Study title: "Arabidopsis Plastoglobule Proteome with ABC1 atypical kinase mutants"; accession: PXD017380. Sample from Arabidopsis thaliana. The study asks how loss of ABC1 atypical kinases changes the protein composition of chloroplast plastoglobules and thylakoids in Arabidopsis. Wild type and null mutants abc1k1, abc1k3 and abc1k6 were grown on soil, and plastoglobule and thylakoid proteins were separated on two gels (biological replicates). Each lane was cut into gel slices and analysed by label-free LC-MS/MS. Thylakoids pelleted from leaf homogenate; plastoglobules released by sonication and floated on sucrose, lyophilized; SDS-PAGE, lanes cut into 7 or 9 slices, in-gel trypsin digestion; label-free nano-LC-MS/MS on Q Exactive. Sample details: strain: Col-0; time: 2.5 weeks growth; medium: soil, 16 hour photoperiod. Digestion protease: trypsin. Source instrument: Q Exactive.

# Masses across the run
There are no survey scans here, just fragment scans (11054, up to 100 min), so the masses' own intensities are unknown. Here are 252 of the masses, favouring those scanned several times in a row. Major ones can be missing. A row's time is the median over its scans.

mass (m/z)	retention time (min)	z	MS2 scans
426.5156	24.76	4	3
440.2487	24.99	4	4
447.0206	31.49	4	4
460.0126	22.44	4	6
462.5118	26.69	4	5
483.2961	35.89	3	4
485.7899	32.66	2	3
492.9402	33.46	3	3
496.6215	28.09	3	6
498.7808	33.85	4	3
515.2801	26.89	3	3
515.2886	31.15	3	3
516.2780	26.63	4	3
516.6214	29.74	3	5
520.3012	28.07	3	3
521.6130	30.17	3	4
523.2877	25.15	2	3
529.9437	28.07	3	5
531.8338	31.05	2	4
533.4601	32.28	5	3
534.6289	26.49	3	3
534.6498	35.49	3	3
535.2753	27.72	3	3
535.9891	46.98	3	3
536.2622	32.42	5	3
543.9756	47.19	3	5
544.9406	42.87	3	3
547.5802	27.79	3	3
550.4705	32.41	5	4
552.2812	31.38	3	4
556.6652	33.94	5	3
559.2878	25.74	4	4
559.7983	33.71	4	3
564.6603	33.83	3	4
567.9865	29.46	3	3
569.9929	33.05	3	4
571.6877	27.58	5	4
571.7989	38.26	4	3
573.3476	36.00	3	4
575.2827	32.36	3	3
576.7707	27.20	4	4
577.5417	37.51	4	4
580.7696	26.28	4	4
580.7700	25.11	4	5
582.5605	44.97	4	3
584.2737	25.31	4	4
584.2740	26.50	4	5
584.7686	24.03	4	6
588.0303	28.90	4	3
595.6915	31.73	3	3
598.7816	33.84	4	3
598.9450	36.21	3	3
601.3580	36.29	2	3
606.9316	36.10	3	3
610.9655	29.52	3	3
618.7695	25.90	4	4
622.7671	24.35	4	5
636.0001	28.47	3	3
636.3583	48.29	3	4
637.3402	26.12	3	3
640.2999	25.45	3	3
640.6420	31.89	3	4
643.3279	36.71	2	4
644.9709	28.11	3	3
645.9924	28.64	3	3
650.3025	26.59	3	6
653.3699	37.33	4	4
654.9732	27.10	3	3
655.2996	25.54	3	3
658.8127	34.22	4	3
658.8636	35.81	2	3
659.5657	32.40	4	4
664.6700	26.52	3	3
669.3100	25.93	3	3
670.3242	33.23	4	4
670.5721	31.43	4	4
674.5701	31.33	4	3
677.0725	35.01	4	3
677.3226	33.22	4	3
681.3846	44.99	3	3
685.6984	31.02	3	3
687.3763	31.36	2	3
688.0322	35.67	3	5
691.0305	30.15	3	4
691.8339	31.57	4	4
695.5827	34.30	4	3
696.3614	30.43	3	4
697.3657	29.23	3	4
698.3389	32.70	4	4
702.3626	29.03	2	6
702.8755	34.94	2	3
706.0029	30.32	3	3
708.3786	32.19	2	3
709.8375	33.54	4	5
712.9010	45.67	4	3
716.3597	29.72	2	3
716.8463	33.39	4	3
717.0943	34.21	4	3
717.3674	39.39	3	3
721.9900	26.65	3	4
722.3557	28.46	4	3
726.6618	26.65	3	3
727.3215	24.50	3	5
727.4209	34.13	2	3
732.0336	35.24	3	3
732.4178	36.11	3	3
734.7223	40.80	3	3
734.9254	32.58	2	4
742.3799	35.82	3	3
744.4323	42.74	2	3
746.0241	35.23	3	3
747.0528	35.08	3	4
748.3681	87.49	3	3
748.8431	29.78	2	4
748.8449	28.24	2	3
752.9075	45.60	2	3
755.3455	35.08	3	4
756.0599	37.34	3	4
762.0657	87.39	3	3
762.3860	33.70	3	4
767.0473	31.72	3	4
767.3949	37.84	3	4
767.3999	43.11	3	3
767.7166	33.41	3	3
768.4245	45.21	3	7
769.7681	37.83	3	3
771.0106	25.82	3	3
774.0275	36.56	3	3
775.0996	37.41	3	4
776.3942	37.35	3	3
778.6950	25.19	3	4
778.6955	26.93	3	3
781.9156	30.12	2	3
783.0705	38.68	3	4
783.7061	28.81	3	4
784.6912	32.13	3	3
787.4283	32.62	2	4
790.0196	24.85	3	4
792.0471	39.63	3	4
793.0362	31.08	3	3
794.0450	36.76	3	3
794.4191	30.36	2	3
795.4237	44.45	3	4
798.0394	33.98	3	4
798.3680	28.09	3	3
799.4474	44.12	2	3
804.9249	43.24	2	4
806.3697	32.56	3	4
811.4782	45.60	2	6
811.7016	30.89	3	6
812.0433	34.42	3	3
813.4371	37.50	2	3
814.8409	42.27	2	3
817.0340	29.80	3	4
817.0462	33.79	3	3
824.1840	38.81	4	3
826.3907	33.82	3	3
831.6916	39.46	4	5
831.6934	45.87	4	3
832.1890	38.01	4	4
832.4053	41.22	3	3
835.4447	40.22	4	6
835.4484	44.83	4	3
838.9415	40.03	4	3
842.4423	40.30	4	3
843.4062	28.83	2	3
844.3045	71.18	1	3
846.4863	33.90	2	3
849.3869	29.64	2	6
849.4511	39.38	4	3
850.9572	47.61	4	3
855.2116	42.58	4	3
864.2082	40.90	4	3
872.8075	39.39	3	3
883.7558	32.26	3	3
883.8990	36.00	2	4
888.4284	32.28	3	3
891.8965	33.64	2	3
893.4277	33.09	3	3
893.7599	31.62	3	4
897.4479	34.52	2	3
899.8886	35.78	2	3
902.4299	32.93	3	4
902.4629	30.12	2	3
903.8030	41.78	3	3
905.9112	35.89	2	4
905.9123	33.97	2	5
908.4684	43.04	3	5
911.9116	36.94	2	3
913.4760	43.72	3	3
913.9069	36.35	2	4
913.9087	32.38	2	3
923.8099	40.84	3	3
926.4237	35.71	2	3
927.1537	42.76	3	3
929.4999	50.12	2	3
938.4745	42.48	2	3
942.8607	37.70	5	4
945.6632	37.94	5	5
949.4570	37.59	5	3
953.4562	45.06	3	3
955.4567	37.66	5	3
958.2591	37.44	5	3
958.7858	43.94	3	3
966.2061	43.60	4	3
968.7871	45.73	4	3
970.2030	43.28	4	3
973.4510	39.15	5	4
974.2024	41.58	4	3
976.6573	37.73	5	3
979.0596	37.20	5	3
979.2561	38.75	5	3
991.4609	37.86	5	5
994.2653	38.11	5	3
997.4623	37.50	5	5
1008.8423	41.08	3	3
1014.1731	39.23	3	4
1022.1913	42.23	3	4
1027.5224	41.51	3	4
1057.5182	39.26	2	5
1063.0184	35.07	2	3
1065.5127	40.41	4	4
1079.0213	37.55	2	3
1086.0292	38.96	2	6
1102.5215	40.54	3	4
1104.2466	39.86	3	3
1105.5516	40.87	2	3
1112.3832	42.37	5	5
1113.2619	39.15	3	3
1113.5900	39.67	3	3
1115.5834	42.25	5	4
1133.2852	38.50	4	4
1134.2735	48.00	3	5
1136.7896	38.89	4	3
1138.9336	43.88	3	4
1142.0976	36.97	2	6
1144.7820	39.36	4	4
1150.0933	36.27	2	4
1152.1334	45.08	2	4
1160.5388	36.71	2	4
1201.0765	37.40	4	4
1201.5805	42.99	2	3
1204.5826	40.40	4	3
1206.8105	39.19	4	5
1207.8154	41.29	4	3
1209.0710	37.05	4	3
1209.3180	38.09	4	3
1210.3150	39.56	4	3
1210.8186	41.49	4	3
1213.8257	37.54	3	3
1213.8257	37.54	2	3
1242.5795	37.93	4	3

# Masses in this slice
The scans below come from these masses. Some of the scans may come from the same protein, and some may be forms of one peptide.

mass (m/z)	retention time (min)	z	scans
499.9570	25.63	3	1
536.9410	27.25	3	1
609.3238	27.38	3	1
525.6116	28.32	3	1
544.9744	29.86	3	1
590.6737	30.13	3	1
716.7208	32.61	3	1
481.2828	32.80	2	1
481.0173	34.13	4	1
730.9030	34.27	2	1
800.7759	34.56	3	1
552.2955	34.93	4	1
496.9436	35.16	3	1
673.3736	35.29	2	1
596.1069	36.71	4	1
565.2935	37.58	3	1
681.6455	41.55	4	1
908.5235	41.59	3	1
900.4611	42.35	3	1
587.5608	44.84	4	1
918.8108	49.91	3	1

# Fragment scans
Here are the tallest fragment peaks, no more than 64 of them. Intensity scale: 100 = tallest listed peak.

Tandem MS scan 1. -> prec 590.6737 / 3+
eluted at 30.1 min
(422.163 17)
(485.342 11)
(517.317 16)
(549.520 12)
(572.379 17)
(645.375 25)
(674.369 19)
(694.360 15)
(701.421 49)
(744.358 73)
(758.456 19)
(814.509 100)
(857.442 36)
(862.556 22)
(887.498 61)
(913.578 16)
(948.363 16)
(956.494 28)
Labelled peaks:
  485.342 y4
  572.379 y5
  701.421 y6
  814.509 y7
  913.578 y8
  744.358 b7
  857.442 b8
Best hit: DKGQTVDLVLESKPLK (very likely)

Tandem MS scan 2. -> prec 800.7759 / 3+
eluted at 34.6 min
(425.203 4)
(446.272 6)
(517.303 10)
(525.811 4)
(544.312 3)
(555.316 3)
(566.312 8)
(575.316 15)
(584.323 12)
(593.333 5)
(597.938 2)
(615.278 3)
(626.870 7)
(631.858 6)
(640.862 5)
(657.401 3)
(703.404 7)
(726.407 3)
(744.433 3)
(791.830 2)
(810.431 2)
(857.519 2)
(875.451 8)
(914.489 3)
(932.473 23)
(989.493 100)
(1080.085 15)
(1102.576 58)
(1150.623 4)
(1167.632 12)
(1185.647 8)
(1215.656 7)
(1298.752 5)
Labelled peaks:
  517.303 y5
  703.404 y7
  875.451 y9
  932.473 y10
  989.493 y11
  1102.576 y12
  1215.656 y13
  1080.085 y23++
  555.316 b5
  1185.647 b12
  593.333 b12++
  1298.752 b13
  914.489 y20-H2O++
  425.203 b4-NH3
  810.431 b8-NH3
  1167.632 b12-H2O
  584.323 b12-H2O++
  640.862 b13-H2O++
  726.407 b15-NH3++
Best hit: QLAELSGKGVTTIIGGGDSVAAVEK (very likely)

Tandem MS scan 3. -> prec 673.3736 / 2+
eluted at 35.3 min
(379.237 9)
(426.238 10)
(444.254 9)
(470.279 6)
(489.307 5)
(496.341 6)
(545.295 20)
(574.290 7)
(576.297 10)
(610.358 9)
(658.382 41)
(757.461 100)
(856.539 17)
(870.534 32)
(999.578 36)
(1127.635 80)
Labelled peaks:
  444.254 y4
  545.295 y5
  658.382 y6
  870.534 y8
  999.578 y9
  1127.635 y11
  426.238 y4-H2O
Best hit: AFGAELVLTEPAK (near certain)

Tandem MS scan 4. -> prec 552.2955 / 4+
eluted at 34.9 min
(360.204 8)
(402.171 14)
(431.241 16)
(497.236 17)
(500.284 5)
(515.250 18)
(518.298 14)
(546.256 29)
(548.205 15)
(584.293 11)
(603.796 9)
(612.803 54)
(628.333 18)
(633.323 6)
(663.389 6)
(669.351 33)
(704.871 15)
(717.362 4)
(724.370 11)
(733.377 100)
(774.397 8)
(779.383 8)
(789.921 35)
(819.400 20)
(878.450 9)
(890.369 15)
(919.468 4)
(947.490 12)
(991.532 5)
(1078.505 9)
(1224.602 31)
Labelled peaks:
  518.298 y4
  633.323 y5
  819.400 y6
  947.490 y7
  584.293 y9++
  1224.602 y10
  612.803 y10++
  669.351 y11++
  704.871 y12++
  733.377 y13++
  789.921 y14++
  515.250 b5
  628.333 b6
  500.284 y4-H2O
  603.796 y10-H2O++
  724.370 y13-H2O++
  497.236 b5-H2O
Best hit: QSDAILLGAIGGYKWDKNEK (near certain)

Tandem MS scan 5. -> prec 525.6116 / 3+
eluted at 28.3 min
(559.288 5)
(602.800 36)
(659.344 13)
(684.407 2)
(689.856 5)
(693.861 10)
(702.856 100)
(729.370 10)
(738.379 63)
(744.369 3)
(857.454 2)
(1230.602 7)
Labelled peaks:
  559.288 y9++
  602.800 y10++
  659.344 y11++
  702.856 y12++
  738.379 y13++
  744.369 y6-NH3
  857.454 y7-NH3
  693.861 y12-H2O++
  729.370 y13-H2O++
Best hit: VASLSNELSVERDR (very likely)

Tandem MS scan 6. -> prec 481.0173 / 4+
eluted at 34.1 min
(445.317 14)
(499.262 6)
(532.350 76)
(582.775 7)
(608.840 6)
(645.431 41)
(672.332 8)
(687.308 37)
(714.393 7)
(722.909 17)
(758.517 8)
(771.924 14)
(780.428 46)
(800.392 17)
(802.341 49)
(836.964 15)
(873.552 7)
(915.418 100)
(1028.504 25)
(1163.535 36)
Labelled peaks:
  445.317 y4
  532.350 y5
  645.431 y6
  758.517 y7
  873.552 y8
  722.909 y13++
  780.428 y14++
  836.964 y15++
  1163.535 b10
  714.393 y13-NH3++
  771.924 y14-NH3++
Best hit: TFLDARSEQDLLSGIKK (near certain)

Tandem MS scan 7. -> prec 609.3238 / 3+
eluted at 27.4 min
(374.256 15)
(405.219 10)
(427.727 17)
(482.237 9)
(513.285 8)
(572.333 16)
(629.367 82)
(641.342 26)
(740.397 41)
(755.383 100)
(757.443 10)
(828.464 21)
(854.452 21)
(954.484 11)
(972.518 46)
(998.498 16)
Labelled peaks:
  629.367 y7
  828.464 y9
  972.518 y11
  513.285 b4
  641.342 b6
  755.383 b7
  854.452 b8
  427.727 b8++
  998.498 b10
  740.397 y8-NH3
Best hit: DQRLGANVGSAQGPTGLGK (very likely)

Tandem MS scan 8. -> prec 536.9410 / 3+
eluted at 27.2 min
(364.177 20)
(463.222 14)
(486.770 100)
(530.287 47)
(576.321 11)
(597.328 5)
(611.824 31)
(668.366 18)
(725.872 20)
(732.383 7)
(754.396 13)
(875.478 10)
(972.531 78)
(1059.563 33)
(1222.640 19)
Labelled peaks:
  576.321 y5
  875.478 y8
  972.531 y9
  486.770 y9++
  1059.563 y10
  530.287 y10++
  1222.640 y11
  611.824 y11++
  668.366 y12++
  725.872 y13++
  754.396 y14++
Best hit: TGDIYSPGNKLVGC(cam)K (near certain)

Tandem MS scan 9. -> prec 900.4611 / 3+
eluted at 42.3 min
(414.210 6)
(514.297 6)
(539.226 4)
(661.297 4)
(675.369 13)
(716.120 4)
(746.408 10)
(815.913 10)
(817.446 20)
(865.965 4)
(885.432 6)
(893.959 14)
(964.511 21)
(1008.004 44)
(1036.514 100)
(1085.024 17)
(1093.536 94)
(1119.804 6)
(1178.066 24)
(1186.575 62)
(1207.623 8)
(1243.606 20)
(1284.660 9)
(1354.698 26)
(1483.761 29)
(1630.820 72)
Labelled peaks:
  675.369 y7
  746.408 y8
  817.446 y9
  964.511 y10
  1354.698 y13
  1483.761 y14
  1630.820 y15
  815.913 y15++
  893.959 y17++
  1008.004 y19++
  1036.514 y20++
  1093.536 y21++
  1186.575 y22++
  1085.024 y21-NH3++
  1178.066 y22-NH3++
Best hit: TIIWNGPMGVFEFDKFAAGTEAVAK (near certain)

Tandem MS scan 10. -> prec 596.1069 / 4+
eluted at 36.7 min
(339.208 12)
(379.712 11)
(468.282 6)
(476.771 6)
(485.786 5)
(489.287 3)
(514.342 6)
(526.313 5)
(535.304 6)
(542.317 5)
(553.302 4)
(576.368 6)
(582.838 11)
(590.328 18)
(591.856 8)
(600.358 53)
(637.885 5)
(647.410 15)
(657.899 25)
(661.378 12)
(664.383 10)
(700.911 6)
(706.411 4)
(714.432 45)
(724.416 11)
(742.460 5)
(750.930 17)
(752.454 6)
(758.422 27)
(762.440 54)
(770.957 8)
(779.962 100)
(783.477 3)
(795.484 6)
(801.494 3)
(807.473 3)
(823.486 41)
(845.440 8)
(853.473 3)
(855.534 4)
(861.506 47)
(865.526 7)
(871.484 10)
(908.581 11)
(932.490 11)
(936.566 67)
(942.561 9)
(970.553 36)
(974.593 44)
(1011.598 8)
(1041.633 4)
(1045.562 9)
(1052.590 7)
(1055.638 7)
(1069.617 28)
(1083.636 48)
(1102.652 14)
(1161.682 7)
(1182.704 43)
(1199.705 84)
Labelled peaks:
  576.368 y5
  647.410 y6
  762.440 y7
  861.506 y8
  974.593 y9
  1102.652 y10
  1199.705 y11
  600.358 y11++
  970.553 b9
  485.786 b9++
  1069.617 b10
  1182.704 b11
  591.856 b11++
  783.477 y15-H2O++
  476.771 b9-H2O++
  1052.590 b10-NH3
  526.313 b10-H2O++
  801.494 b15-H2O++
  942.561 a9
  553.302 int(PQLVD)
Best hit: VFANLRPATVLPQLVDASTLKK (very likely)

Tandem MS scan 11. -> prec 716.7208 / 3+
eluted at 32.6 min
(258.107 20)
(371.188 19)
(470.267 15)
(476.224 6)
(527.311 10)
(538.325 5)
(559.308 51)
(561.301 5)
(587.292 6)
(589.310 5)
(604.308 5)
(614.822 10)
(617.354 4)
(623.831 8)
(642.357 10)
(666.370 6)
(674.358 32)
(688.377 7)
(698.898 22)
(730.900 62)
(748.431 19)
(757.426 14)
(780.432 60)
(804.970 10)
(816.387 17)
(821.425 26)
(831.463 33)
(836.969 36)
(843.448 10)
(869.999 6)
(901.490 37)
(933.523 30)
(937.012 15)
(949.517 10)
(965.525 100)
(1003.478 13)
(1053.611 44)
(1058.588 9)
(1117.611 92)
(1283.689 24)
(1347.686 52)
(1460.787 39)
Labelled peaks:
  617.354 y6
  821.425 y8
  949.517 y9
  1117.611 y11
  559.308 y11++
  623.831 y12++
  1347.686 y13
  674.358 y13++
  1460.787 y14
  730.900 y14++
  780.432 y15++
  836.969 y16++
  901.490 y17++
  937.012 y18++
  965.525 y19++
  476.224 b5
  589.310 b6
  688.377 b7
  757.426 y8-CH4SO
  1053.611 y11-CH4SO
  527.311 y11-CH4SO++
  614.822 y12-H2O++
  642.357 y13-CH4SO++
  698.898 y14-CH4SO++
  748.431 y15-CH4SO++
  804.970 y16-CH4SO++
  933.523 y19-CH4SO++
Best hit: AFGAELVLTEPAKGM(ox)TGAIQK (near certain)

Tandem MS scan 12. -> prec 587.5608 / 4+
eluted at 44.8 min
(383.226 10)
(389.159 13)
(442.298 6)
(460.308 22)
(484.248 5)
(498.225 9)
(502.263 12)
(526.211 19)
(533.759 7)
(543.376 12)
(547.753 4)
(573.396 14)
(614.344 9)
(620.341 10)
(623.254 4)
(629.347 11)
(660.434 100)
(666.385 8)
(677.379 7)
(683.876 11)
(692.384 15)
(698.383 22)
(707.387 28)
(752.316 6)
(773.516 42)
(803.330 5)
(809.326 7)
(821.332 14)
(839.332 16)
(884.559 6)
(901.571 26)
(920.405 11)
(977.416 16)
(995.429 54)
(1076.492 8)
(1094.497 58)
Labelled peaks:
  995.429 y8
  1094.497 y9
  547.753 y9++
  614.344 b7
  977.416 y8-H2O
  1076.492 y9-H2O
Best hit: GLATASLQGRAQVVPDQYTESR (toss-up)

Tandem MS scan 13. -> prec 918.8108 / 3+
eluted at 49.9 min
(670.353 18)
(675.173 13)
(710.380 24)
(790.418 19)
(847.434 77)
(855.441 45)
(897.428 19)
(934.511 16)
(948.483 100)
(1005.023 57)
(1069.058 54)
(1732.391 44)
Labelled peaks: nothing assigned
Best hit: not identified

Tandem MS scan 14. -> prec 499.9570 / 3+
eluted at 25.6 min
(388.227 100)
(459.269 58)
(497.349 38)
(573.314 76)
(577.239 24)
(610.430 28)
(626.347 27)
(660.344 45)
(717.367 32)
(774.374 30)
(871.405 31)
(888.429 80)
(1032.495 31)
Labelled peaks:
  388.227 y3
  459.269 y4
  573.314 y5
  660.344 y6
  717.367 y7
  888.429 y10
  610.430 b6
  871.405 y10-NH3
Best hit: IKVIGVGGGGSNAVNR (very likely)

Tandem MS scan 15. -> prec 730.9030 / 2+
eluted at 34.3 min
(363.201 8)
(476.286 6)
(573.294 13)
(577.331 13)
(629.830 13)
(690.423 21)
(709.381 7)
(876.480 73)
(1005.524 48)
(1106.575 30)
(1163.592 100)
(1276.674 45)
Labelled peaks:
  363.201 y3
  476.286 y4
  577.331 y5
  690.423 y6
  876.480 y8
  1005.524 y9
  1106.575 y10
  1163.592 y11
  1276.674 y12
  573.294 y11-H2O++
  629.830 y12-H2O++
Best hit: IALGTEGELTLTSR (near certain)

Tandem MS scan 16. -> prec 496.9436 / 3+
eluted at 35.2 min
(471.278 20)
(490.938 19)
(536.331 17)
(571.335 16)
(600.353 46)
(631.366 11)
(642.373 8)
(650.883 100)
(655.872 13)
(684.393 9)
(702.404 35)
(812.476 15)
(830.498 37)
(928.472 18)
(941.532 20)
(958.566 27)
Labelled peaks:
  631.366 y5
  702.404 y6
  830.498 y7
  958.566 y8
  536.331 y9++
  600.353 y11++
  650.883 y12++
  684.393 y6-H2O
  812.476 y7-H2O
  941.532 y8-NH3
  471.278 y8-NH3++
  642.373 y12-NH3++
  490.938 parent-H2O+++
Best hit: GMTGAIQKAEEILK (near certain)

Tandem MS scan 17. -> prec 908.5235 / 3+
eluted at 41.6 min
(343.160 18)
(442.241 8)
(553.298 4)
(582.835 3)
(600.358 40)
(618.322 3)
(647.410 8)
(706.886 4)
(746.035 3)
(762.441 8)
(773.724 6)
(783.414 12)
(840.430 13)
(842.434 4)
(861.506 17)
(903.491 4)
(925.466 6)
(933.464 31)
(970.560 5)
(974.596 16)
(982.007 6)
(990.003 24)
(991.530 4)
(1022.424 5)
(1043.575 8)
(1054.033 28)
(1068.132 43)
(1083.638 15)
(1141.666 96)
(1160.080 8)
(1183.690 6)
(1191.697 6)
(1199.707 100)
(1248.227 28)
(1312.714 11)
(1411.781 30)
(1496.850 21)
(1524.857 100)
Relative to scan 10, this peptide measures about 342.15 Da heavier. The peaks in common include that scan's y6, y7, y8, y9, y11 and y11++. Moved by the same mass: scan 10's b9 to 1312.714 (b12 here), b10 to 1411.781 (b13 here), b11 to 1524.857 (b14 here).
Labelled peaks:
  647.410 y6
  762.441 y7
  861.506 y8
  974.596 y9
  1199.707 y11
  600.358 y11++
  1068.132 y20++
  1141.666 y21++
  1248.227 y23++
  343.160 b3
  442.241 b4
  1043.575 b9
  1312.714 b12
  1411.781 b13
  1524.857 b14
  553.298 int(PQLVD)
Best hit: DLNVFANLRPATVLPQLVDASTLKK (near certain)

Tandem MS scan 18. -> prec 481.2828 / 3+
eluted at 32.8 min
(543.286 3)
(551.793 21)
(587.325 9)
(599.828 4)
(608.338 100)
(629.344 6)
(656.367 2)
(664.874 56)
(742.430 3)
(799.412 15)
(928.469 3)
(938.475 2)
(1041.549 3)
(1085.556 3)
Labelled peaks:
  587.325 y5
  799.412 y7
  551.793 y9++
  608.338 y10++
  664.874 y11++
  938.475 y8-NH3
  1085.556 y9-NH3
  543.286 y9-NH3++
  599.828 y10-NH3++
  656.367 y11-NH3++
Best hit: ILLFRPDQNGLR (very likely)

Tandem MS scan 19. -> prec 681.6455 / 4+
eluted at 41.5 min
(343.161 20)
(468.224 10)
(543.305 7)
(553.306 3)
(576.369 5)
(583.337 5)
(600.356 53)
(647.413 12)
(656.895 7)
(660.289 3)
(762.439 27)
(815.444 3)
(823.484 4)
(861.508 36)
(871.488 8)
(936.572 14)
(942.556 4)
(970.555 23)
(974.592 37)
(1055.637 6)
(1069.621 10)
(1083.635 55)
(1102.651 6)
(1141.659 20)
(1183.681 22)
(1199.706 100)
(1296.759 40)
The same neutral mass as scan 17, in a different charge state and at about the same time. Recurring here: scan 17's b3, y6, y7, y8, y9, y11, y11++ and y21++.
Labelled peaks:
  576.369 y5
  647.413 y6
  762.439 y7
  861.508 y8
  974.592 y9
  1102.651 y10
  1199.706 y11
  600.356 y11++
  656.895 y12++
  1141.659 y21++
  343.161 b3
Best hit: DLNVFANLRPATVLPQLVDASTLKK (very likely)

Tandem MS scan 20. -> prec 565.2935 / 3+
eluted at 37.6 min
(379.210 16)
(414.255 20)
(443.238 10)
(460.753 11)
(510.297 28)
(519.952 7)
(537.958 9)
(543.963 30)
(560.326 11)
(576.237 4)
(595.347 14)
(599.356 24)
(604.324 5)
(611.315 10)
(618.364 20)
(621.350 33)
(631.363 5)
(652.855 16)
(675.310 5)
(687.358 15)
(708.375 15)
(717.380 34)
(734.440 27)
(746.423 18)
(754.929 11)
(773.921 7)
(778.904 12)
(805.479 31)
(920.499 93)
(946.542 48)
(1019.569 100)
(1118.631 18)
Labelled peaks:
  379.210 y3
  621.350 y5
  734.440 y6
  805.479 y7
  920.499 y8
  460.753 y8++
  1019.569 y9
  510.297 y9++
  1118.631 y10
  595.347 y11++
  652.855 y12++
  717.380 y13++
  773.921 y14++
  576.237 b5
  675.310 b6
  604.324 y5-NH3
  708.375 y13-H2O++
  543.963 parent-CH4SO+++
Best hit: M(ox)IEDAVVDALNKGFR (near certain)

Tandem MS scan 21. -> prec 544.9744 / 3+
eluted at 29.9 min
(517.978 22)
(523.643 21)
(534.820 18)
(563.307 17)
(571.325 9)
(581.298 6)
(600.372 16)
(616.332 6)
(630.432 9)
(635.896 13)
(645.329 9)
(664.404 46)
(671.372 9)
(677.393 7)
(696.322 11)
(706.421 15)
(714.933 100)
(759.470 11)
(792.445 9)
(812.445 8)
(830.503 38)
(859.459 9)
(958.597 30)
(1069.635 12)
Labelled peaks:
  630.432 y5
  759.470 y6
  830.503 y7
  958.597 y8
  600.372 y10++
  635.896 y11++
  664.404 y12++
  714.933 y13++
  1069.635 y9-NH3
  534.820 y9-H2O++
  706.421 y13-NH3++
  523.643 parent-CH4SO+++
Best hit: GM(ox)TGAIQKAEEILKK (near certain)

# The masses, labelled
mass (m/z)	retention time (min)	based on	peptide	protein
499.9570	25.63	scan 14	IKVIGVGGGGSNAVNR	FTSZ2-1 (or a close relative)
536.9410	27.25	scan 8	TGDIYSPGNKLVGC(cam)K	IMDH3 (or a close relative)
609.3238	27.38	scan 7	DQRLGANVGSAQGPTGLGK	psbC
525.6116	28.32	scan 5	VASLSNELSVERDR	GrpE protein homolog (Q9XQC7)
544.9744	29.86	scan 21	GM(ox)TGAIQKAEEILKK	OASB
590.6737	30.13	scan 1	DKGQTVDLVLESKPLK	At3g46100
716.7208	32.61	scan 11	AFGAELVLTEPAKGM(ox)TGAIQK	OASB
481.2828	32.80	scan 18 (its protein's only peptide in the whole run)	ILLFRPDQNGLR	BCAT4 (rests on one peptide)
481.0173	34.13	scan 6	TFLDARSEQDLLSGIKK	ATS1
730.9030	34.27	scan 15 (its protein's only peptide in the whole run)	IALGTEGELTLTSR	glucose-6-phosphate 1-epimerase (A0A178UC08) (rests on one peptide)
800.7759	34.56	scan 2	QLAELSGKGVTTIIGGGDSVAAVEK	PGK3
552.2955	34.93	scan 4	QSDAILLGAIGGYKWDKNEK	IMDH3
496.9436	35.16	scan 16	GMTGAIQKAEEILK	OASB
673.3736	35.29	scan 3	AFGAELVLTEPAK	OASB
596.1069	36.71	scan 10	VFANLRPATVLPQLVDASTLKK	IMDH3 (or a close relative)
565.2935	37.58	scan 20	M(ox)IEDAVVDALNKGFR	IMDH3
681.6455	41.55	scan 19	DLNVFANLRPATVLPQLVDASTLKK	IMDH3
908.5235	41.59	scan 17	DLNVFANLRPATVLPQLVDASTLKK	IMDH3
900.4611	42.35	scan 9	TIIWNGPMGVFEFDKFAAGTEAVAK	PGK3
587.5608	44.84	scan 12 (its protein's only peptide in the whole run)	GLATASLQGRAQVVPDQYTESR (uncertain)	FPGS1, if the peptide is right (rests on one peptide)
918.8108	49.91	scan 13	no label	-

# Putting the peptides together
- Scans 2 and 9: 2 peptides of Phosphoglycerate kinase 3, cytosolic (PGK3, Q9SAJ4). These scans cover residues 317-366 of its 401 residues.
- Scans 3, 11, 16 and 21: 4 peptides of Cysteine synthase, chloroplastic/chromoplastic (OASB, P47999). These scans cover residues 181-208 of its 392 residues.
- Scans 4, 8, 10, 17, 19 and 20: 5 peptides of 3-isopropylmalate dehydrogenase 3, chloroplastic (IMDH3, Q9SA14). These scans cover residues 106-125, 139-163 and 359-388 of its 404 residues. 2 of the peptides could also come from a close relative.